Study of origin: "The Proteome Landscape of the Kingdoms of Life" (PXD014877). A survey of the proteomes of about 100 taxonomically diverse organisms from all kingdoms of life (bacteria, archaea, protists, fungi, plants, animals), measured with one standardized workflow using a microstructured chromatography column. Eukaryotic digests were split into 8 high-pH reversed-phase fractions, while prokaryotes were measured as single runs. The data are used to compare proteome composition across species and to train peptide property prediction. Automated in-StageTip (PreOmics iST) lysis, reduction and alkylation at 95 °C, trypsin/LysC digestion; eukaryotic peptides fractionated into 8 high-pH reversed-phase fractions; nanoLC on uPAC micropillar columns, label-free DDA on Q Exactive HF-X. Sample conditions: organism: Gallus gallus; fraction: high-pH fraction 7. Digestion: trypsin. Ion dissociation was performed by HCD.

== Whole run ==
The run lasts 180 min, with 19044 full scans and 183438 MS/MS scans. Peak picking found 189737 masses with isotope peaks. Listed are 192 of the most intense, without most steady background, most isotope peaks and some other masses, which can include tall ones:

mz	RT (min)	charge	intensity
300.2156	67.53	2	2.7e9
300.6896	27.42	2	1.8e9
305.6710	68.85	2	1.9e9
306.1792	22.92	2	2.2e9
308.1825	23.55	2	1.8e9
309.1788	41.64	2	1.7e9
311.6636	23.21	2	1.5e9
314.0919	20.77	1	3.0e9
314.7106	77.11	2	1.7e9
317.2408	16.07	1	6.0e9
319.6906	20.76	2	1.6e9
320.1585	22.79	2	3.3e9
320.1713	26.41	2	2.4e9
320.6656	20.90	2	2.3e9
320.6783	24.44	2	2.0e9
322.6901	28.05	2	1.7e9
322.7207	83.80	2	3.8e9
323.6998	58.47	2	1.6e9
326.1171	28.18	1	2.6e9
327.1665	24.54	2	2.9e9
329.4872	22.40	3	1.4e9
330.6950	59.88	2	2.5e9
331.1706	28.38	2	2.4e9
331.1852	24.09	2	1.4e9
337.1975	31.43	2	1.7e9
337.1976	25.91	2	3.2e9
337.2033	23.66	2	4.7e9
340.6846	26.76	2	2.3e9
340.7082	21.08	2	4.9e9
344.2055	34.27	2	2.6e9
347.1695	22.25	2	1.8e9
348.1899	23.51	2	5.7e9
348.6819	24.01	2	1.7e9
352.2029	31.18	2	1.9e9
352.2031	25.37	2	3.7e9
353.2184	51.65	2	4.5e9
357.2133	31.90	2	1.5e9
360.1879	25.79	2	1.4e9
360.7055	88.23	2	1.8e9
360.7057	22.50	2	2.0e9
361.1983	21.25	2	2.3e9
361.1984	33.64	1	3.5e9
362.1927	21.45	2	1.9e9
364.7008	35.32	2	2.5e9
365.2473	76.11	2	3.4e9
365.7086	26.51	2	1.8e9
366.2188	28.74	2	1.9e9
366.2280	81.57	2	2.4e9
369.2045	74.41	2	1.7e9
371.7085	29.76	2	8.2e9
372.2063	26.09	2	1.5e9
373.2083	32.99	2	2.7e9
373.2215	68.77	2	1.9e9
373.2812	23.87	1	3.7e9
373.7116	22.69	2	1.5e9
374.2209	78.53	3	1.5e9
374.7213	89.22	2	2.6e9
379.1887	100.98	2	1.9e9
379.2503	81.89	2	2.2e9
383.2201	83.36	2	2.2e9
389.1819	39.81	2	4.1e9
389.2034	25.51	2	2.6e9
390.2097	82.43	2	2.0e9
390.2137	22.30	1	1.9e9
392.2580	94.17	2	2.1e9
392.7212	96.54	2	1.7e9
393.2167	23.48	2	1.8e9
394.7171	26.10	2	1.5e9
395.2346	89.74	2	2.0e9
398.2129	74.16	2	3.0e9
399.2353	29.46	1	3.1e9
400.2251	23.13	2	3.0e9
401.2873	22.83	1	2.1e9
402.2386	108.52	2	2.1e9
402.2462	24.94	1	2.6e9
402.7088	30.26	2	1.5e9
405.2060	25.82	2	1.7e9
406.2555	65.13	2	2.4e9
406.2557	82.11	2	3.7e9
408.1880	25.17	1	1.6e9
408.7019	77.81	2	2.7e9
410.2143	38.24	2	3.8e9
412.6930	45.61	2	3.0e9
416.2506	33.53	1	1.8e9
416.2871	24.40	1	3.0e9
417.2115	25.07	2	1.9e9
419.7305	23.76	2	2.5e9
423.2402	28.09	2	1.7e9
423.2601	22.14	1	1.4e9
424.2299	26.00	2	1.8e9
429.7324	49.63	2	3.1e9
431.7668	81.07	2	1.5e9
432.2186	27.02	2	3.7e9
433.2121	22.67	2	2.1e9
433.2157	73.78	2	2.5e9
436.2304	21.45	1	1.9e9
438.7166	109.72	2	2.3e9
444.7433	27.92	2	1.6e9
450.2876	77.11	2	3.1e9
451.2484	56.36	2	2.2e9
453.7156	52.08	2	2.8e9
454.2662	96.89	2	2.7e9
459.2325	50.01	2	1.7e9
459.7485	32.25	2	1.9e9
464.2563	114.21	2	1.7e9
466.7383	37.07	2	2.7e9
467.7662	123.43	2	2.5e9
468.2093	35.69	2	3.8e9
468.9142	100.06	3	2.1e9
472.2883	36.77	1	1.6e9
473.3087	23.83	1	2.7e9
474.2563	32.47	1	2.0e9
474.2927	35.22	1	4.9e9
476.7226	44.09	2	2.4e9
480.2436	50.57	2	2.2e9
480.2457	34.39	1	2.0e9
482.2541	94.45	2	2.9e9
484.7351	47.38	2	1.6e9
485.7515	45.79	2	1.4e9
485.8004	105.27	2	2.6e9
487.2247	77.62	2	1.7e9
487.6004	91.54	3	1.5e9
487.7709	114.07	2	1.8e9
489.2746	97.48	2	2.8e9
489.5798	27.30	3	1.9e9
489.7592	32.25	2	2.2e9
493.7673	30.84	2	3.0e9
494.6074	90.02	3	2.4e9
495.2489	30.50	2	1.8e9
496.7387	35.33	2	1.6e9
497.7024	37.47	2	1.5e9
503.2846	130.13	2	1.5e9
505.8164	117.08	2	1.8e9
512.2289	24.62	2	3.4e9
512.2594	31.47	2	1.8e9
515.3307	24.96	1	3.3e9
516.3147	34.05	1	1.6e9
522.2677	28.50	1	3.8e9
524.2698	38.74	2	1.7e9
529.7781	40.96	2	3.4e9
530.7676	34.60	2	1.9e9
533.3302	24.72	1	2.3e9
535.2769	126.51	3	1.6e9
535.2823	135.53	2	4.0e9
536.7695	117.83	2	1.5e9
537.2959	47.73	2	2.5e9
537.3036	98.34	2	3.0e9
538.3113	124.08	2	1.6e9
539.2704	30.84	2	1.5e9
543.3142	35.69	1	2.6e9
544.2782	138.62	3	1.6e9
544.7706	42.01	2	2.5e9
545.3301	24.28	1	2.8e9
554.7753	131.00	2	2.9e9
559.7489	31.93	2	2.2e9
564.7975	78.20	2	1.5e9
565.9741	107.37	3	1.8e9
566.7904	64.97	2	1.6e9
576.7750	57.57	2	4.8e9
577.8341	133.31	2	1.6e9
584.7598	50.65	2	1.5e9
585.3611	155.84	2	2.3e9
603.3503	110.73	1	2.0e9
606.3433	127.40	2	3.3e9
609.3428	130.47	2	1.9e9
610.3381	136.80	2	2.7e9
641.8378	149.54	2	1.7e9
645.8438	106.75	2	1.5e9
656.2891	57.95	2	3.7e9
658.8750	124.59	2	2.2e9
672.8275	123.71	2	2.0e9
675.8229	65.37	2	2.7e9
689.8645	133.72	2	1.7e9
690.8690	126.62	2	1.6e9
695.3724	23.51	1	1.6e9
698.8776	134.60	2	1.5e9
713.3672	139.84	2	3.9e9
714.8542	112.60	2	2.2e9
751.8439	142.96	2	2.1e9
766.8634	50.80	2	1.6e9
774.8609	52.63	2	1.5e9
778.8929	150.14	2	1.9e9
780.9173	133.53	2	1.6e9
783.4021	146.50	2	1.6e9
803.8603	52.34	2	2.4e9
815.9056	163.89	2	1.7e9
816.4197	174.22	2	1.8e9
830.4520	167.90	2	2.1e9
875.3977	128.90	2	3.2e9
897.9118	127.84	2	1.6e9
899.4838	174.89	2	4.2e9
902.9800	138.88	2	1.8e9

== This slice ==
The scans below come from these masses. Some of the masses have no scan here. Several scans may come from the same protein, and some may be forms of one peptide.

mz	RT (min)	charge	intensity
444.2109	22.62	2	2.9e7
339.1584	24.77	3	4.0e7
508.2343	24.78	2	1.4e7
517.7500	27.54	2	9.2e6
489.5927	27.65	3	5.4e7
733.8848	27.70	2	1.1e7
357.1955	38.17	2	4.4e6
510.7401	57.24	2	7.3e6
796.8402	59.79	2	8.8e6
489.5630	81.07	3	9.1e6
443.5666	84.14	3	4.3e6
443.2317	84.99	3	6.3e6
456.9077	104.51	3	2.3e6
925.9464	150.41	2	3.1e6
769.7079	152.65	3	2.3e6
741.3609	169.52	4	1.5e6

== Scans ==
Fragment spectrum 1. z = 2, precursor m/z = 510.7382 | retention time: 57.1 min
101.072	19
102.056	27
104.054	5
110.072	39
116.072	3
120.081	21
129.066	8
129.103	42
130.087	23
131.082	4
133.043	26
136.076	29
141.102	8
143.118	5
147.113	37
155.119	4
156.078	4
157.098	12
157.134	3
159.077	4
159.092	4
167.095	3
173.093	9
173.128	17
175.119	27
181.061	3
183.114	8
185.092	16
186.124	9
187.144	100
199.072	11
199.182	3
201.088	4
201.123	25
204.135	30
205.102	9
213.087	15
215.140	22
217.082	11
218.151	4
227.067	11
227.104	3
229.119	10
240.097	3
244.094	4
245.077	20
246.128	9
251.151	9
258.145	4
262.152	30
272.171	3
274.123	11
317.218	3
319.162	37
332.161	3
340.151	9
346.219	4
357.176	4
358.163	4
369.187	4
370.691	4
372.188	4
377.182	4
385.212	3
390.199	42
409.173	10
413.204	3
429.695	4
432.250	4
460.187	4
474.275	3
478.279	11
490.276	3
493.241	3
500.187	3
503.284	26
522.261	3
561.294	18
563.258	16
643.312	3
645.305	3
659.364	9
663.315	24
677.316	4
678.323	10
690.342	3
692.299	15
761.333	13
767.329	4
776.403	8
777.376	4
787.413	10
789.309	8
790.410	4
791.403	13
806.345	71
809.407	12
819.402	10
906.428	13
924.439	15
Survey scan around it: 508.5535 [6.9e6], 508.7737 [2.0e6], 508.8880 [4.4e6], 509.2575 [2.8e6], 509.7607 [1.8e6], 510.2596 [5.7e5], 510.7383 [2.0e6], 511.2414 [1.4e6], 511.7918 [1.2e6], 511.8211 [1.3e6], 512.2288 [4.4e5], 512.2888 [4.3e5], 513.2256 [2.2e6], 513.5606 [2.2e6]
Top candidate: EDLC[+57.0215]IADGK
Estimated probability: 0.98
Source protein: Exosome complex component RRP43 (EXOSC8, A0A8V0XKS2)
Peaks accounted for: 390.199 = y4, 129.103 = y1-H2O, 147.113 = y1, 319.162 = y3, 204.135 = y2, 102.056 = a1, 503.284 = y5, 133.043 = imm(C(cam)), 663.315 = y6, 130.087 = y1-NH3, 245.077 = b2, 227.067 = b2-H2O, 217.082 = a2, 340.151 = b3-H2O, 186.124 = y2-H2O, 776.403 = y7, 372.188 = y4-H2O, 244.094 = int(ADG), 357.176 = int(IADG), 358.163 = b3, 460.187 = int(C[+57.0215]IAD), 332.161 = y6^2+, 500.187 = b4-H2O, 645.305 = y6-H2O

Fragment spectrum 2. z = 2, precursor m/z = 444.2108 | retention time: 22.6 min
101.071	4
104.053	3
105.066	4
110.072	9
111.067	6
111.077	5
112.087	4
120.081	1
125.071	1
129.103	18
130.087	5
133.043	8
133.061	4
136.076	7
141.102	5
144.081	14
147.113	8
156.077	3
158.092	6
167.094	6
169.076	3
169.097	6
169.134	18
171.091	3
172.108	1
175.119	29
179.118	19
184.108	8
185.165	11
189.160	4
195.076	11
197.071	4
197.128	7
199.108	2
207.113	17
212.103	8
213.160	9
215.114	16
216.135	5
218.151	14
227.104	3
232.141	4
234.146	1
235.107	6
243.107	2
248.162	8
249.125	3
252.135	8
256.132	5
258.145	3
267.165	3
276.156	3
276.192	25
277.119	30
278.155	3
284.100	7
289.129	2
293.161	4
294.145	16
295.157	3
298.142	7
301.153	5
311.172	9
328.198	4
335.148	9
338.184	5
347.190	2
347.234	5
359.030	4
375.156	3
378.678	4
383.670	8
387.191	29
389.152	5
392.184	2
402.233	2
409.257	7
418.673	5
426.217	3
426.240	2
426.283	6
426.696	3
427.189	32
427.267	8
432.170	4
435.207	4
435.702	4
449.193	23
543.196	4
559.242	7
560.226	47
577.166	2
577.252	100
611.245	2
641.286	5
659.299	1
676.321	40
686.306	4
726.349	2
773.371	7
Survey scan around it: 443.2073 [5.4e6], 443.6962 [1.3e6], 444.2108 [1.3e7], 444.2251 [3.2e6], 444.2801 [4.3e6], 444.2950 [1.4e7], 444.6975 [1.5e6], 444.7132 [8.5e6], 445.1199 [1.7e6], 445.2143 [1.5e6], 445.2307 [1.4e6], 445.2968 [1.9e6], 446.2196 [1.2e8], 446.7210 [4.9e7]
Top candidate: NPVQNC[+57.0215]R
Estimated probability: 0.99
Source protein: Mitochondrial amidoxime reducing component 1 (MTARC1, F1NXH1)
Peaks accounted for: 577.252 = y4, 560.226 = y4-NH3, 676.321 = y5, 387.191 = y6^2+, 175.119 = y1, 449.193 = y3, 169.134 = int(PV-CO), 215.114 = int(QN-CO), 294.145 = b3-NH3, 195.076 = b2-NH3, 335.148 = y2, 311.172 = b3, 212.103 = b2, 133.043 = imm(C(cam)), 184.108 = a2, 559.242 = y4-H2O, 197.128 = int(PV), 773.371 = y6, 158.092 = y1-NH3, 435.207 = prec-H2O^2+, 293.161 = b3-H2O, 101.071 = imm(Q), 378.678 = y6-NH3^2+, 432.170 = y3-NH3, 435.702 = prec-NH3^2+, 112.087 = imm(R-NH3), 289.129 = y4^2+, 243.107 = int(QN), 659.299 = y5-NH3

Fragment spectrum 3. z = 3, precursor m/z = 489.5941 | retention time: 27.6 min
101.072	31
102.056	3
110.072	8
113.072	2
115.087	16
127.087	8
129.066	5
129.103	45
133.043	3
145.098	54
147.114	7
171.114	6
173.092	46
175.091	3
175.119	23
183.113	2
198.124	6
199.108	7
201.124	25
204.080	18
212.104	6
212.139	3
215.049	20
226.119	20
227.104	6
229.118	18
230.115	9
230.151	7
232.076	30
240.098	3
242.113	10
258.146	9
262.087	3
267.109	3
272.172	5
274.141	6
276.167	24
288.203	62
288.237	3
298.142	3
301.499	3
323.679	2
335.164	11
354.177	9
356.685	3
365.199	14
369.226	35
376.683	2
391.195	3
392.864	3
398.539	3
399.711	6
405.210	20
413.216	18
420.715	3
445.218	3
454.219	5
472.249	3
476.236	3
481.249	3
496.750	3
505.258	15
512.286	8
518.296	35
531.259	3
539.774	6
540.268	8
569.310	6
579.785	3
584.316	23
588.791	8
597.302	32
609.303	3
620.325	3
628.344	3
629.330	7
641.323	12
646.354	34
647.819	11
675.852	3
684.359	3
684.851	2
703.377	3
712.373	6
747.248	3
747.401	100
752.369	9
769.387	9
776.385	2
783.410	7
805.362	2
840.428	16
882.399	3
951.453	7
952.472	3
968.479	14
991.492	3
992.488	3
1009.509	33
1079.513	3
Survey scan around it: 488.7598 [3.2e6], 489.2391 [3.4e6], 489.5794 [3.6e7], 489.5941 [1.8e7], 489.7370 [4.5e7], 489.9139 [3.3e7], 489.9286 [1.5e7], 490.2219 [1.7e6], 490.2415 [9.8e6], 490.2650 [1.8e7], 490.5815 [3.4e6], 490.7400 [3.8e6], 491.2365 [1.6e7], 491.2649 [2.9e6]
Top candidate: VETKPEAQSQPPR
Estimated probability: 0.90
Source protein: G3BP stress granule assembly factor 2 (G3BP2, A0A8V0XGR2)
Peaks accounted for: 369.226 = y3, 1009.509 = y9, 101.072 = imm(Q), 201.124 = a2, 584.316 = y5, 175.119 = y1, 229.118 = b2, 505.258 = y9^2+, 783.410 = y7, 712.373 = y6, 569.310 = y10^2+, 272.172 = y2, 992.488 = y9-NH3, 952.472 = b9-H2O, 102.056 = imm(E), 684.359 = b6, 496.750 = y9-NH3^2+, 991.492 = y9-H2O
Probably mixed in: TATPQQAQEVHEK, 3+, precursor 489.58. Ions: 147.114 = y1, 173.092 = b2, 274.141 = b3, 413.216 = y3, 512.286 = y4, 641.323 = y5, 769.387 = y6, 840.428 = y7, 968.479 = y8

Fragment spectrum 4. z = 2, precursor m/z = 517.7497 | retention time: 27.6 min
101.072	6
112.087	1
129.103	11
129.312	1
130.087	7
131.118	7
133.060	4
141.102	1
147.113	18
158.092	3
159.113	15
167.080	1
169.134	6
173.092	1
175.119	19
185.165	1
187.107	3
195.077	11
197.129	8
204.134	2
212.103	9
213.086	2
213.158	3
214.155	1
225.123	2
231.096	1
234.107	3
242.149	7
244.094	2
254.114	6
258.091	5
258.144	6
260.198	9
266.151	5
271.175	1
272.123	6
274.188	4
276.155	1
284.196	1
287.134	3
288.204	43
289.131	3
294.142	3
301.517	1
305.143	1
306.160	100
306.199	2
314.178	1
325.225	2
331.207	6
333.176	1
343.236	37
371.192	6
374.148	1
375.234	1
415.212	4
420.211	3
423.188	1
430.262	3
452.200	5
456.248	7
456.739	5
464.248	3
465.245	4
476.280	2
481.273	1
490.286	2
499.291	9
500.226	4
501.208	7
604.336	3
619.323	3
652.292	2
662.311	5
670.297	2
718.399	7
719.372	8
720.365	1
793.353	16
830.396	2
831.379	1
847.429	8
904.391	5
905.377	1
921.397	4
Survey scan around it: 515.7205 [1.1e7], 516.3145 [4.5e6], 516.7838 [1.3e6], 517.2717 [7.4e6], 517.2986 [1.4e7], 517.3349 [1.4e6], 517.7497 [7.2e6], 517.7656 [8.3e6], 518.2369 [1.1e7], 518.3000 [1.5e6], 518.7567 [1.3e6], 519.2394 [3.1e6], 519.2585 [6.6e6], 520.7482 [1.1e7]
Top candidate: IQMNQSEGK
Estimated probability: 0.90
Source protein: Ig mu chain C region (P01875)
Peaks accounted for: 147.113 = y1, 793.353 = y7, 129.103 = y1-H2O, 242.149 = b2, 130.087 = y1-NH3, 101.072 = imm(Q), 904.391 = y8-NH3, 662.311 = y6, 452.200 = y8-H2O^2+, 921.397 = y8, 187.107 = y2-NH3, 420.211 = y4, 204.134 = y2, 225.123 = b2-NH3, 214.155 = a2, 333.176 = y3, 831.379 = b7

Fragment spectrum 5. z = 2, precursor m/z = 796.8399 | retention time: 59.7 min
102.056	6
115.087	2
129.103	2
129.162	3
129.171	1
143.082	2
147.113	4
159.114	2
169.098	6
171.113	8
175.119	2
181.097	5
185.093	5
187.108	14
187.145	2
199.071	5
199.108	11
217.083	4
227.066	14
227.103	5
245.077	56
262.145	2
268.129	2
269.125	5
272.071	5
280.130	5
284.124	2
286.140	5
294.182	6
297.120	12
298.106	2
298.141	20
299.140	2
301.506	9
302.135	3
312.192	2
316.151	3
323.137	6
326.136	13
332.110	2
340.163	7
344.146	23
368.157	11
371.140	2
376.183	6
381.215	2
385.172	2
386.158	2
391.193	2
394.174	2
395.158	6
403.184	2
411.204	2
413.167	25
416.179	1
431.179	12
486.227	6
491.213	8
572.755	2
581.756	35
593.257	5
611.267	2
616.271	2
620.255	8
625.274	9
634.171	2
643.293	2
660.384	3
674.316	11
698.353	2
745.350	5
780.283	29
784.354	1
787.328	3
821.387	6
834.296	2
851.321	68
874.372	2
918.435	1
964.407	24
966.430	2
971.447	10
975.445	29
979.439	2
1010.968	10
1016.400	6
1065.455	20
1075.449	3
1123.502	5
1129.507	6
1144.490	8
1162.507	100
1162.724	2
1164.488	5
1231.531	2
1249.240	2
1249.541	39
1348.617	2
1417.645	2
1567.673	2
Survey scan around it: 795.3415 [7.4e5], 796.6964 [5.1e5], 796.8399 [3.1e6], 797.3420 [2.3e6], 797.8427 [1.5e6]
Top candidate: EDVSPTIAC[+57.0215]EDNDK
Estimated probability: 0.99
Source protein: EH domain binding protein 1 (EHBP1, A0A8V0YYG4)
Peaks accounted for: 1162.507 = y10, 851.321 = y7, 245.077 = b2, 1249.541 = y11, 581.756 = y10^2+, 780.283 = y6, 413.167 = b4-H2O, 964.407 = y8, 344.146 = b3, 1065.455 = y9, 187.108 = int(VS), 227.066 = b2-H2O, 326.136 = b3-H2O, 431.179 = b4, 199.108 = int(PT), 625.274 = y11^2+, 620.255 = y5, 1144.490 = y10-H2O, 491.213 = y4, 171.113 = int(PT-CO), 102.056 = a1, 169.098 = int(VS-H2O), 294.182 = int(PTI-H2O), 376.183 = y3, 286.140 = int(SPT), 185.093 = int(SP), 181.097 = int(PT-H2O), 147.113 = y1, 217.083 = a2, 316.151 = a3, 302.135 = int(DVS), 159.114 = int(VS-CO), 611.267 = b6-H2O, 572.755 = y10-H2O^2+, 1231.531 = y11-H2O, 268.129 = int(SPT-H2O), 1348.617 = y12, 129.103 = y1-H2O, 284.124 = int(DVS-H2O), 312.192 = int(PTI), 403.184 = a4, 616.271 = y11-H2O^2+, 834.296 = y7-NH3

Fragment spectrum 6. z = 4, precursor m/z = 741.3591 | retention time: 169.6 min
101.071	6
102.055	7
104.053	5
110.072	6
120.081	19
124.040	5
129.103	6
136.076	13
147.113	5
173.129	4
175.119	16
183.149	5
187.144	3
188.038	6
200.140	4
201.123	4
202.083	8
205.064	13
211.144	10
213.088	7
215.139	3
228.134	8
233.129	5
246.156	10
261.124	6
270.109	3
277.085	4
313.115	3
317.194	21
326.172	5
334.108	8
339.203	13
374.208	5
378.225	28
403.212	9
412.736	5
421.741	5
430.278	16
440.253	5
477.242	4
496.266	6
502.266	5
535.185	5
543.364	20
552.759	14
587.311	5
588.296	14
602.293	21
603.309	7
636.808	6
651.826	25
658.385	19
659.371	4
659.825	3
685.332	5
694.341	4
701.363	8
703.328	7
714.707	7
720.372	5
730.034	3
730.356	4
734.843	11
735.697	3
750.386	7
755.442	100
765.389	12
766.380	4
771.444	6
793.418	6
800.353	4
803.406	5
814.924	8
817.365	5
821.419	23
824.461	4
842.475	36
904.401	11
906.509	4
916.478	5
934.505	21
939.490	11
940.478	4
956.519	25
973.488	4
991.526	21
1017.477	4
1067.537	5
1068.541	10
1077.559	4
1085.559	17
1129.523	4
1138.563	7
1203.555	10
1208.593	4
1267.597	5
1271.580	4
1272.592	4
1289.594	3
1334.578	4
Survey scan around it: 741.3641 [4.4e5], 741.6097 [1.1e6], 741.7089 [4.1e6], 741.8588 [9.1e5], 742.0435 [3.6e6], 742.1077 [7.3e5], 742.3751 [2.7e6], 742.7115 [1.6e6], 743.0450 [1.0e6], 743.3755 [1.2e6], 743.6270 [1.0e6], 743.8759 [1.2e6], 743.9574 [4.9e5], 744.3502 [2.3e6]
Top candidate: HVDAHATLSDGVVVQVMGELSNN[+0.9840]GQPMR
Estimated probability: 0.90
Source protein: G3BP stress granule assembly factor 2 (G3BP2, A0A8V0XGR2)
Peaks accounted for: 651.826 = b13^2+, 602.293 = b12^2+, 175.119 = y1, 552.759 = b11^2+, 588.296 = y5, 765.389 = b15^2+, 904.401 = y8, 1203.555 = b12, 403.212 = y3, 701.363 = b14^2+, 814.924 = b16^2+, 703.328 = y6, 102.055 = imm(E), 101.071 = imm(Q), 110.072 = imm(H), 104.053 = imm(M), 817.365 = y7, 973.488 = b19^2+, 1334.578 = y12, 1017.477 = y9

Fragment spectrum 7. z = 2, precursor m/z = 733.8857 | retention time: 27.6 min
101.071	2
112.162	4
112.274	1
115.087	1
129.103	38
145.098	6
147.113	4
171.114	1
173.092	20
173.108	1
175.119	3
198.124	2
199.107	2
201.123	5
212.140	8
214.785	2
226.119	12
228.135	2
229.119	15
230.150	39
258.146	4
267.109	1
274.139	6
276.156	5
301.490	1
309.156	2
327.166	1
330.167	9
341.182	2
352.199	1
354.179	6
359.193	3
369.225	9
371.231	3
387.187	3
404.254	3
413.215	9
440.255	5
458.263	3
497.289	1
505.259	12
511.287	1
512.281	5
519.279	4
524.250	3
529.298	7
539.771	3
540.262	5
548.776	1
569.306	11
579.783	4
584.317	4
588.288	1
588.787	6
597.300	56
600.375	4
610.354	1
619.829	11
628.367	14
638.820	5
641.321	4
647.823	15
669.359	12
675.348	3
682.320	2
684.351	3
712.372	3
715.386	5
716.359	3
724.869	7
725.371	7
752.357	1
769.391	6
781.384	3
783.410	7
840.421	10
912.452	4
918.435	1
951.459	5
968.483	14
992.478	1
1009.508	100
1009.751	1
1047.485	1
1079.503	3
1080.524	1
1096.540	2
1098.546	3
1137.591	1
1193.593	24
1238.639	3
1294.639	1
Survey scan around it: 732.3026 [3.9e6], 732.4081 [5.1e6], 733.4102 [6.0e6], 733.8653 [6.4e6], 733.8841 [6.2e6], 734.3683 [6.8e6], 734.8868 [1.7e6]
Same neutral mass as scan 3, in a different charge state and at about the same time. Recurring here: scan 3's y1, y3, y5, y6, y7, y9, y9^2+ and y10^2+.
Top candidate: VETKPEAQSQPPR
Estimated probability: 0.99
Source protein: G3BP stress granule assembly factor 2 (G3BP2, A0A8V0XGR2)
Peaks accounted for: 1009.508 = y9, 229.119 = b2, 505.259 = y9^2+, 569.306 = y10^2+, 619.829 = y11^2+, 330.167 = b3, 369.225 = y3, 783.410 = y7, 725.371 = prec-NH3^2+, 724.869 = prec-H2O^2+, 201.123 = a2, 440.255 = b4-H2O, 584.317 = y5, 912.452 = y8, 712.372 = y6, 1238.639 = y11, 684.351 = b6, 675.348 = y12-H2O^2+, 1098.546 = b10, 458.263 = b4, 175.119 = y1, 359.193 = int(ETK), 341.182 = int(ETK-H2O), 101.071 = imm(Q), 992.478 = y9-NH3, 1080.524 = b10-H2O, 352.199 = y3-NH3, 1137.591 = y10, 497.289 = y4
Probably mixed in: TATPQQAQEVHEK, 2+, precursor 733.87. Ions: 147.113 = y1, 173.092 = b2, 274.139 = b3, 276.156 = y2, 413.215 = y3, 512.281 = y4, 840.421 = y7, 968.483 = y8, 1096.540 = y9, 1193.593 = y10, 1294.639 = y11

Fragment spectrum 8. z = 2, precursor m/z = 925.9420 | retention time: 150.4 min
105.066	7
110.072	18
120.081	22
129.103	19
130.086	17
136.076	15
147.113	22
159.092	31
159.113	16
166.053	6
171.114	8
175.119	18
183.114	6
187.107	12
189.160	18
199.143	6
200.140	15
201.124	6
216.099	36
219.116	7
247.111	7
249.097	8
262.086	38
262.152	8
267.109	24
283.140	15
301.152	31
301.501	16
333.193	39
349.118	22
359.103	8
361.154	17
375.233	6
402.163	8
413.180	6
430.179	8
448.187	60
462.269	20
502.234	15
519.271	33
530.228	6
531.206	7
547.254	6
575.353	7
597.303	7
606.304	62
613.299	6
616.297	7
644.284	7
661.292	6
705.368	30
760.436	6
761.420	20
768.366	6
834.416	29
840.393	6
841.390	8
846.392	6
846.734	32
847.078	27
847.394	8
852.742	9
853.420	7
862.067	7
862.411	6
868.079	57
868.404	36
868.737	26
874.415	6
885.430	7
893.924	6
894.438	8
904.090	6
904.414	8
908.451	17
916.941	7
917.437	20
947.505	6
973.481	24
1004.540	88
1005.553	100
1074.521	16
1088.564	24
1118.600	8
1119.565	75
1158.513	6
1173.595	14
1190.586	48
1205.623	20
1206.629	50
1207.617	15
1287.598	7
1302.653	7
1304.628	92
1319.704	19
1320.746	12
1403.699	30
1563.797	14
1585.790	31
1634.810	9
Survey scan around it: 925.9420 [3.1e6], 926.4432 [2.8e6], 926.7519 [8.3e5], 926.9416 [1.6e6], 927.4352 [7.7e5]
Top candidate: VSNM[+15.9949]VNADGLEVSWWK
Estimated probability: 0.99
Source protein: Ig mu chain C region (P01875)
Peaks accounted for: 1304.628 = y11, 606.304 = y4, 448.187 = b4, 1190.586 = y10, 333.193 = y2, 519.271 = y3, 159.092 = imm(W), 301.152 = b3, 705.368 = y5, 1403.699 = y12, 834.416 = y6, 349.118 = int(SNM[+15.9949]), 147.113 = y1, 917.437 = prec-NH3^2+, 129.103 = y1-H2O, 130.086 = y1-NH3, 361.154 = int(NM[+15.9949]V), 159.113 = a2, 283.140 = b3-H2O, 187.107 = b2, 430.179 = b4-H2O, 1287.598 = y11-NH3, 597.303 = b6-CH4SO, 916.941 = prec-H2O^2+, 530.228 = b5-NH3, 547.254 = b5, 661.292 = b6, 947.505 = y7

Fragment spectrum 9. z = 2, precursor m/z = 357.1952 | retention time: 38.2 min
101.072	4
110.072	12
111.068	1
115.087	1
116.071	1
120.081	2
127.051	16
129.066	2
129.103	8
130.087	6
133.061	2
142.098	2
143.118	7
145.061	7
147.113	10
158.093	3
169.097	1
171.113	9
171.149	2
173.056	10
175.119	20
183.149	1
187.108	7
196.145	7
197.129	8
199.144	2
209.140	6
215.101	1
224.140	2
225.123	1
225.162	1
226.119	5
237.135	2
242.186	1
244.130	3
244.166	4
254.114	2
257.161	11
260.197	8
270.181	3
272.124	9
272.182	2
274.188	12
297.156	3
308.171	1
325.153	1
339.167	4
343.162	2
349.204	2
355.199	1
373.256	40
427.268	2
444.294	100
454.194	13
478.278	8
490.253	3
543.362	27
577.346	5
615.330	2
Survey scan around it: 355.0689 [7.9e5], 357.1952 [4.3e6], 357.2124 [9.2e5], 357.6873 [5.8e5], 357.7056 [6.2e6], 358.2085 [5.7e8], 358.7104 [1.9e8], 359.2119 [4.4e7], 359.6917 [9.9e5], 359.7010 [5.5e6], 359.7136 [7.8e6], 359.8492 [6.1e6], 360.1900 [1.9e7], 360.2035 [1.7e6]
Top candidate: SGPPDIK
Estimated probability: 0.30
Source protein: RRM domain-containing protein (VIT_12s0142g00110, D7TR31, Vitis vinifera), if the peptide is right
Peaks accounted for: 127.051 = b2-H2O, 454.194 = b5, 147.113 = y1, 129.103 = y1-H2O, 260.197 = y2, 145.061 = b2, 130.087 = y1-NH3, 339.167 = b4, 242.186 = y2-H2O

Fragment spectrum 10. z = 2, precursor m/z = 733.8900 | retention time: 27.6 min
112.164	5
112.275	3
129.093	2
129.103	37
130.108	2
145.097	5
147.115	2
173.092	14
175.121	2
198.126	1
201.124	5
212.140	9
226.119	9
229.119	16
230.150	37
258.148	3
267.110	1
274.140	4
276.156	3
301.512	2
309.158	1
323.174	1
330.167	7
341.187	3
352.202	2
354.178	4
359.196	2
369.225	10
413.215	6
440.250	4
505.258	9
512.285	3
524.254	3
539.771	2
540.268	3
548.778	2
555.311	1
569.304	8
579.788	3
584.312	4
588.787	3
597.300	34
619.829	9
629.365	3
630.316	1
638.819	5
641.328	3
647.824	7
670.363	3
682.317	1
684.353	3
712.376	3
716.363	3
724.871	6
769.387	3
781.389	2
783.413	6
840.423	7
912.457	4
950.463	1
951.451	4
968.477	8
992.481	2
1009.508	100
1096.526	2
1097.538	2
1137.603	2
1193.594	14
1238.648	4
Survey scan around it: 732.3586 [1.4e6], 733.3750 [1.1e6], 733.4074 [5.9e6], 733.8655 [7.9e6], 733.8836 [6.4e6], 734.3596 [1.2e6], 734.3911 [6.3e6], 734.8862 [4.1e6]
The same neutral mass as scan 3, at another charge and at about the same time. The peaks in common include that scan's y1, y3, y5, y6, y7, y9, y9^2+ and y10^2+.
Top candidate: VETKPEAQSQPPR
Estimated probability: 0.90
Source protein: G3BP stress granule assembly factor 2 (G3BP2, A0A8V0XGR2)
Peaks accounted for: 1009.508 = y9, 230.150 = int(TK), 229.119 = b2, 369.225 = y3, 212.140 = int(TK-H2O), 226.119 = int(QP), 505.258 = y9^2+, 619.829 = y11^2+, 569.304 = y10^2+, 330.167 = b3, 783.413 = y7, 201.124 = a2, 584.312 = y5, 440.250 = b4-H2O, 1238.648 = y11, 912.457 = y8, 712.376 = y6, 684.353 = b6, 352.202 = y3-NH3, 359.196 = int(ETK), 1137.603 = y10, 992.481 = y9-NH3, 175.121 = y1, 323.174 = int(QPP), 555.311 = b5

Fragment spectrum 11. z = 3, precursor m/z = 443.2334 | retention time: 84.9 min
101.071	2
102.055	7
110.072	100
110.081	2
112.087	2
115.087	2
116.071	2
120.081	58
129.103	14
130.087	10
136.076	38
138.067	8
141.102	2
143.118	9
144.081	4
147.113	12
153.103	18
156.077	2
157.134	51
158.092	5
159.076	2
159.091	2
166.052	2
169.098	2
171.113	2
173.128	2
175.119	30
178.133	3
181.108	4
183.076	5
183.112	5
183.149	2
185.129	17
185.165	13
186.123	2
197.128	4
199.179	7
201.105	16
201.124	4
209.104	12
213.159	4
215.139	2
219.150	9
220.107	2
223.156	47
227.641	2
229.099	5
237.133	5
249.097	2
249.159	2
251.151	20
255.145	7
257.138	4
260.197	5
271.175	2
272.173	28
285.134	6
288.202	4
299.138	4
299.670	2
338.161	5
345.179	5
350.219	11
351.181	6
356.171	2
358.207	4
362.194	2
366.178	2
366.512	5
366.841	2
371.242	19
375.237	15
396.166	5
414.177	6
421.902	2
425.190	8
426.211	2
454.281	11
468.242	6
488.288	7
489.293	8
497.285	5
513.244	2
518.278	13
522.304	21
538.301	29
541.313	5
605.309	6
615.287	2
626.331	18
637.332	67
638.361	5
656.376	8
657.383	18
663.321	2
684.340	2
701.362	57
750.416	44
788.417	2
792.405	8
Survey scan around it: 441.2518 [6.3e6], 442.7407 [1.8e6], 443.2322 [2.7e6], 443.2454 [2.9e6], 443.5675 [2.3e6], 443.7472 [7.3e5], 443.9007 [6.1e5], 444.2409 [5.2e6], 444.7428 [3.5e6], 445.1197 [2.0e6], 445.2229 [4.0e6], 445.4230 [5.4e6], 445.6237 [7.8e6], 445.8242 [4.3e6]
Top candidate: LVHFEPSM[+15.9949]VPR
Estimated probability: 0.99
Source protein: Mitochondrial amidoxime reducing component 1 (MTARC1, F1NXH1)
Peaks accounted for: 110.072 = imm(H), 120.081 = imm(F), 175.119 = y1, 272.173 = y2, 371.242 = y3, 626.331 = b5, 185.165 = a2, 518.278 = y4, 350.219 = b3, 454.281 = y4-CH4SO, 792.405 = b7-H2O, 255.145 = y2-NH3, 102.055 = imm(E), 605.309 = y5, 414.177 = int(HFE), 541.313 = y5-CH4SO, 497.285 = b4, 638.361 = y6-CH4SO, 396.166 = int(HFE-H2O), 158.092 = y1-NH3, 213.159 = b2, 513.244 = int(VHFE), 186.123 = y3^2+, 362.194 = b6^2+, 421.902 = prec-CH4SO^3+, 112.087 = imm(R-NH3)

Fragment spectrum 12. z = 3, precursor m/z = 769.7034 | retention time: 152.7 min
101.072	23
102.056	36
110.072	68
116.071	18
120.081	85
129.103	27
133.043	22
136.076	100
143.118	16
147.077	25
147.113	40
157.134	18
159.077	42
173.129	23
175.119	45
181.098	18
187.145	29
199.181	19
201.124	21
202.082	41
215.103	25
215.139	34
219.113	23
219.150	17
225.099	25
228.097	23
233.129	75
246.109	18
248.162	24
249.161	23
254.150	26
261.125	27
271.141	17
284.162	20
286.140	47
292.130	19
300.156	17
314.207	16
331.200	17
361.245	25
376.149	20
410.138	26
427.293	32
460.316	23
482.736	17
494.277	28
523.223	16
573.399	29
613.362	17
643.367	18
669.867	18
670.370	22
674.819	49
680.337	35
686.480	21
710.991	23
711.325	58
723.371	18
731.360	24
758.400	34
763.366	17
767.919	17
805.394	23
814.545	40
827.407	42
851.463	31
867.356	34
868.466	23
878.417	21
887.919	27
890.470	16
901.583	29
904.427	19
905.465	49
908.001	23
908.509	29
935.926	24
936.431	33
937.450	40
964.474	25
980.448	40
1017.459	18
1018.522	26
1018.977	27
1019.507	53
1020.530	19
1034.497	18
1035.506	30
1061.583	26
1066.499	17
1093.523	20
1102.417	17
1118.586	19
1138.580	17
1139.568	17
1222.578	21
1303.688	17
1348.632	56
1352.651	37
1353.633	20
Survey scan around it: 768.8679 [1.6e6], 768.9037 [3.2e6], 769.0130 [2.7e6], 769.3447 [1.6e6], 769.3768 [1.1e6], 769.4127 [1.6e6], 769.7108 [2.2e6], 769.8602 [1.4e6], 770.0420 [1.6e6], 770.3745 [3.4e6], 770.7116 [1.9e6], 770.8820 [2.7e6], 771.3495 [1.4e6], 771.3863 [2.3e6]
Top candidate: unassigned

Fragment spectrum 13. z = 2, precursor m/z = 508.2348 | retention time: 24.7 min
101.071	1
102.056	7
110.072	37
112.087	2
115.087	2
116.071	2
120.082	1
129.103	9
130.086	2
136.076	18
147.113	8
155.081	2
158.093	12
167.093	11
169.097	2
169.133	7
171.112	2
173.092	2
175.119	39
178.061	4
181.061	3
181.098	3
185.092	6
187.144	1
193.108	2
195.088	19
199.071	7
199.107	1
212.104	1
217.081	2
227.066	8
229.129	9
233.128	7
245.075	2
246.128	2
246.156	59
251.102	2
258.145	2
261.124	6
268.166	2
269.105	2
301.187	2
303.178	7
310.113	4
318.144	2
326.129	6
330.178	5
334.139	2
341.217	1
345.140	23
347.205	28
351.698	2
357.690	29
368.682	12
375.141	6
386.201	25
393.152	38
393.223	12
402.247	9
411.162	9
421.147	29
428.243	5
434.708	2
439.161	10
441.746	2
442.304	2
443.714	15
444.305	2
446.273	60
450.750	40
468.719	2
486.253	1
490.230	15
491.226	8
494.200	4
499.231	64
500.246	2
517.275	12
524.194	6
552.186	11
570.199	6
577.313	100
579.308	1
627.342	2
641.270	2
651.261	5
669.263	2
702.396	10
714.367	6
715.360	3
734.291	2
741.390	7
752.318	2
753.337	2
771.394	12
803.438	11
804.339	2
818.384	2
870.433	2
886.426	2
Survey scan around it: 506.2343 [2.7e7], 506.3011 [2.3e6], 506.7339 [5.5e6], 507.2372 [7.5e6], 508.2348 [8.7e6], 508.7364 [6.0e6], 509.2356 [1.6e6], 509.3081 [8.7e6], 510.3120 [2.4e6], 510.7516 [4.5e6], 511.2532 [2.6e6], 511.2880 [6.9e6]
Top candidate: EDGHMVTAR
Estimated probability: 0.99
Source protein: Mitochondrial amidoxime reducing component 1 (MTARC1, F1NXH1)
Peaks accounted for: 577.313 = y5, 499.231 = prec-H2O^2+, 446.273 = y4, 246.156 = y2, 175.119 = y1, 110.072 = imm(H), 357.690 = y6^2+, 421.147 = b4-H2O, 347.205 = y3, 386.201 = y7^2+, 195.088 = int(GH), 443.714 = y8^2+, 158.093 = y1-NH3, 771.394 = y7, 167.093 = int(GH-CO), 552.186 = b5-H2O, 439.161 = b4, 411.162 = a4, 229.129 = y2-NH3, 227.066 = b2-H2O, 102.056 = a1, 570.199 = b5, 714.367 = y6, 326.129 = b6-H2O^2+, 651.261 = b6-H2O, 330.178 = y3-NH3, 310.113 = int(DGH), 886.426 = y8, 112.087 = imm(R-NH3), 155.081 = int(TA-H2O), 173.092 = int(TA), 245.075 = b2, 434.708 = y8-H2O^2+, 269.105 = int(HM), 669.263 = b6, 217.081 = a2, 641.270 = a6

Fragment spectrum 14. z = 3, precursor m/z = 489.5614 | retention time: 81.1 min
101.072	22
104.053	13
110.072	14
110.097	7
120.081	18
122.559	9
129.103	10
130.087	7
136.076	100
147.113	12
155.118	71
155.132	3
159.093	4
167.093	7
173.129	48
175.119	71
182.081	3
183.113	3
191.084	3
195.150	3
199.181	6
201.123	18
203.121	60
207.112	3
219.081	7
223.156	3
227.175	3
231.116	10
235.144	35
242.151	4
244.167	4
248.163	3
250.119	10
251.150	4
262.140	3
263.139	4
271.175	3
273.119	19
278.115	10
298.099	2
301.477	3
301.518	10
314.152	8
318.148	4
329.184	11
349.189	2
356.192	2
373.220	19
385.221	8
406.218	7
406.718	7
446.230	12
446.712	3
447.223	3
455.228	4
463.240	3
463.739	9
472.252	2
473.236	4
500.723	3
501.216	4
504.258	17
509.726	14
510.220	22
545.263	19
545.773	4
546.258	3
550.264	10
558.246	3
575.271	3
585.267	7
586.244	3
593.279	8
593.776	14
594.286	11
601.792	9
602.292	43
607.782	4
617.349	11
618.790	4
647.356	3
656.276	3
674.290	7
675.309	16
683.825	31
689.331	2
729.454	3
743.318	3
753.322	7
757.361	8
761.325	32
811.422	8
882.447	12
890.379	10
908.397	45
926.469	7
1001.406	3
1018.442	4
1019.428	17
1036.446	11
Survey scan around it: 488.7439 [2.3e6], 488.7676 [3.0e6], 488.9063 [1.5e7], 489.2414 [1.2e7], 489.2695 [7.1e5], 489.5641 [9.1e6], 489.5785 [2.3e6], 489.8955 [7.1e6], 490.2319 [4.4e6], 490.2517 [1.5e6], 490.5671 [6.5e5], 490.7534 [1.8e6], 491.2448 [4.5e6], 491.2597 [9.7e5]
Top candidate: VMSLQFSEC[+57.0215]HTK
Estimated probability: 0.99
Source protein: G3BP stress granule assembly factor 2 (G3BP2, A0A8V0XGR2)
Peaks accounted for: 203.121 = a2, 908.397 = y7, 761.325 = y6, 101.072 = imm(Q), 510.220 = y8-NH3^2+, 120.081 = imm(F), 1019.428 = y8-NH3, 675.309 = y11-H2O^2+, 509.726 = y8-H2O^2+, 110.072 = imm(H), 104.053 = imm(M), 147.113 = y1, 329.184 = int(SLQ), 1036.446 = y8, 231.116 = b2, 129.103 = y1-H2O, 890.379 = y7-H2O, 385.221 = y3, 674.290 = y5, 130.087 = y1-NH3, 618.790 = y10^2+, 1018.442 = y8-H2O, 318.148 = b3, 248.163 = y2, 575.271 = y9^2+, 656.276 = y5-H2O, 743.318 = y6-H2O, 689.331 = b6-NH3

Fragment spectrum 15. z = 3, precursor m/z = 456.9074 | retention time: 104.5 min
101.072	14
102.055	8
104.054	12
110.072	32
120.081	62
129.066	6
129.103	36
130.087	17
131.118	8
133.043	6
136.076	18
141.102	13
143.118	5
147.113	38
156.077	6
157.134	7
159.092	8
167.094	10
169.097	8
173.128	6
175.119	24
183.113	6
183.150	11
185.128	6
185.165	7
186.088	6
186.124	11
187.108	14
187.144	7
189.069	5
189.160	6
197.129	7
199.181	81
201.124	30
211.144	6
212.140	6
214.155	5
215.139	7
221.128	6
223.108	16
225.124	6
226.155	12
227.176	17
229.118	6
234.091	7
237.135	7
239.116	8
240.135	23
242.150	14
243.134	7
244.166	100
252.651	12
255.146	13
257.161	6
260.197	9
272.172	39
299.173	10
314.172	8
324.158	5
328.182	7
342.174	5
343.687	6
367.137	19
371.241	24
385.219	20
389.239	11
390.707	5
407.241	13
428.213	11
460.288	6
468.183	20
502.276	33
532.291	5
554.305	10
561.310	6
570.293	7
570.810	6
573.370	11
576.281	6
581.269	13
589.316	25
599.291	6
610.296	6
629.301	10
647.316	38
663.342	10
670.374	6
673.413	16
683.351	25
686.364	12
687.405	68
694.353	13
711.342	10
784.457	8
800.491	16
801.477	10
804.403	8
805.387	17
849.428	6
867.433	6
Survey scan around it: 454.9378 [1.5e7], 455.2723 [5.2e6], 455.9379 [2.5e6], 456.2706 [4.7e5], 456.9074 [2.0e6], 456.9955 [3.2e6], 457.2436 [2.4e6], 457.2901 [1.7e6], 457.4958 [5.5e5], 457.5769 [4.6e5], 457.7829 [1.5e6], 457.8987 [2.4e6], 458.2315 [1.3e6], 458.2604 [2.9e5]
Compared with scan 11, the neutral mass is about 41.02 Da heavier. Recurring here: that scan's y1, y2, y3 and y3^2+.
Top candidate: LVH[+57.0215]FEPSMVPR
Estimated probability: 0.65
Not ruled out: [+57.0215]-LVHFEPSMVPR [0.05]
The fragments leave the site open.
Source protein: Mitochondrial amidoxime reducing component 1 (MTARC1, F1NXH1), if the peptide is right
Peaks accounted for (best match): 120.081 = imm(F), 272.172 = y2, 502.276 = y4, 110.072 = imm(H), 589.316 = y5, 683.351 = b5, 371.241 = y3, 175.119 = y1, 407.241 = b3, 255.146 = y2-NH3, 686.364 = y6, 104.054 = imm(M), 186.124 = y3^2+, 554.305 = b4, 102.055 = imm(E), 185.165 = a2, 243.134 = y4-NH3^2+, 849.428 = b7-H2O, 343.687 = y6^2+, 867.433 = b7, 342.174 = b5^2+, 390.707 = b6^2+

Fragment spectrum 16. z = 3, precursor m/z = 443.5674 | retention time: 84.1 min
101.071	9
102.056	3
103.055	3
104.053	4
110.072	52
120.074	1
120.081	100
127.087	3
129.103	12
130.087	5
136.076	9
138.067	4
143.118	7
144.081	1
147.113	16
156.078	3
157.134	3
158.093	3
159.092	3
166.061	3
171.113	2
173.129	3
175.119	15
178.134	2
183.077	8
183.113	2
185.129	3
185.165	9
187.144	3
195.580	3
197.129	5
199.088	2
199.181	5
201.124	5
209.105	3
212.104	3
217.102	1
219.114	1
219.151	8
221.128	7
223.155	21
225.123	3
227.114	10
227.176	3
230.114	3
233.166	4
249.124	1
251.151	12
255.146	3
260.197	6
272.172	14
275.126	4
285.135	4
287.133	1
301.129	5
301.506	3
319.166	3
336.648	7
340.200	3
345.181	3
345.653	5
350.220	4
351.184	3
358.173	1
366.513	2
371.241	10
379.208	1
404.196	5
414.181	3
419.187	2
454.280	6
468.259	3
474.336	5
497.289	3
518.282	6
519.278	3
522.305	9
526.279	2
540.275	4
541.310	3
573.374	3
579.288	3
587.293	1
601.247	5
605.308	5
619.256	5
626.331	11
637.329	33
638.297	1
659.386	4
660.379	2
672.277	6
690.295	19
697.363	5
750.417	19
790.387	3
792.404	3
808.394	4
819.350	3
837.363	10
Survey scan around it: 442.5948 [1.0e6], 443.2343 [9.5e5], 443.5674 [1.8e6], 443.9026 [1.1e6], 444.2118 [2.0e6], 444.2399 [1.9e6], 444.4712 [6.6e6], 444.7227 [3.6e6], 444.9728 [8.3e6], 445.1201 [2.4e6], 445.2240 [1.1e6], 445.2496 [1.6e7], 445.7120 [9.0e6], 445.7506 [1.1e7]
Top candidate: LVHFEPSM[+15.9949]VPR as its M+1 isotope
Estimated probability: 0.95
Source protein: Mitochondrial amidoxime reducing component 1 (MTARC1, F1NXH1)
Peaks accounted for: 120.081 = imm(F), 110.072 = imm(H), 175.119 = y1, 272.172 = y2, 626.331 = b5, 371.241 = y3, 185.165 = a2, 454.280 = y4-CH4SO, 518.282 = y4, 605.308 = y5, 350.220 = b3, 104.053 = imm(M), 255.146 = y2-NH3, 792.404 = b7-H2O, 102.056 = imm(E), 541.310 = y5-CH4SO, 414.181 = int(HFE), 158.093 = y1-NH3, 497.289 = b4, 587.293 = y5-H2O

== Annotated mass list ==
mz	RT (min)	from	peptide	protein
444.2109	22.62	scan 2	NPVQNC[+57.0215]R	MTARC1
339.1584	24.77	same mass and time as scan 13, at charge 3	EDGHMVTAR	MTARC1
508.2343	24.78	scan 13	EDGHMVTAR	MTARC1
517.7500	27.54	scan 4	IQMNQSEGK	Ig mu chain C region (P01875)
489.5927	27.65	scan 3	VETKPEAQSQPPR	G3BP2
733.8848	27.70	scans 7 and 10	VETKPEAQSQPPR	G3BP2
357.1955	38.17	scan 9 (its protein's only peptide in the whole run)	SGPPDIK (only a guess)	RRM domain-containing protein (D7TR31), if the peptide is right (rests on one peptide)
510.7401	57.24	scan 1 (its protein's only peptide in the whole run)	EDLC[+57.0215]IADGK	EXOSC8 (rests on one peptide)
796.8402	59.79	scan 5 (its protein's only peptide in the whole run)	EDVSPTIAC[+57.0215]EDNDK	EHBP1 (rests on one peptide)
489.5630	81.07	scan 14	VMSLQFSEC[+57.0215]HTK	G3BP2
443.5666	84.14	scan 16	LVHFEPSM[+15.9949]VPR as its M+1 isotope	MTARC1
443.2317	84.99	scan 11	LVHFEPSM[+15.9949]VPR	MTARC1
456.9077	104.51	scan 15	LVH[+57.0215]FEPSMVPR (uncertain)	MTARC1, if the peptide is right
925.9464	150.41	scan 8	VSNM[+15.9949]VNADGLEVSWWK	Ig mu chain C region (P01875)
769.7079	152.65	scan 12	unknown	-
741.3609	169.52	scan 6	HVDAHATLSDGVVVQVMGELSNN[+0.9840]GQPMR	G3BP2

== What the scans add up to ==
- Scans 2, 11, 13 and 16: 3 peptides of Mitochondrial amidoxime reducing component 1 (MTARC1, F1NXH1). These scans cover residues 97-105, 142-148 and 178-188 of its 335 residues. Scan 15 may belong here too.
- Scans 3, 6, 7, 10 and 14: 3 peptides of G3BP stress granule assembly factor 2 (G3BP2, A0A8V0XGR2). These scans cover residues 65-76, 79-106 and 278-290 of its 531 residues.
- Scans 4 and 8: 2 peptides of Ig mu chain C region (P01875). These scans cover residues 70-78 and 239-254 of its 446 residues.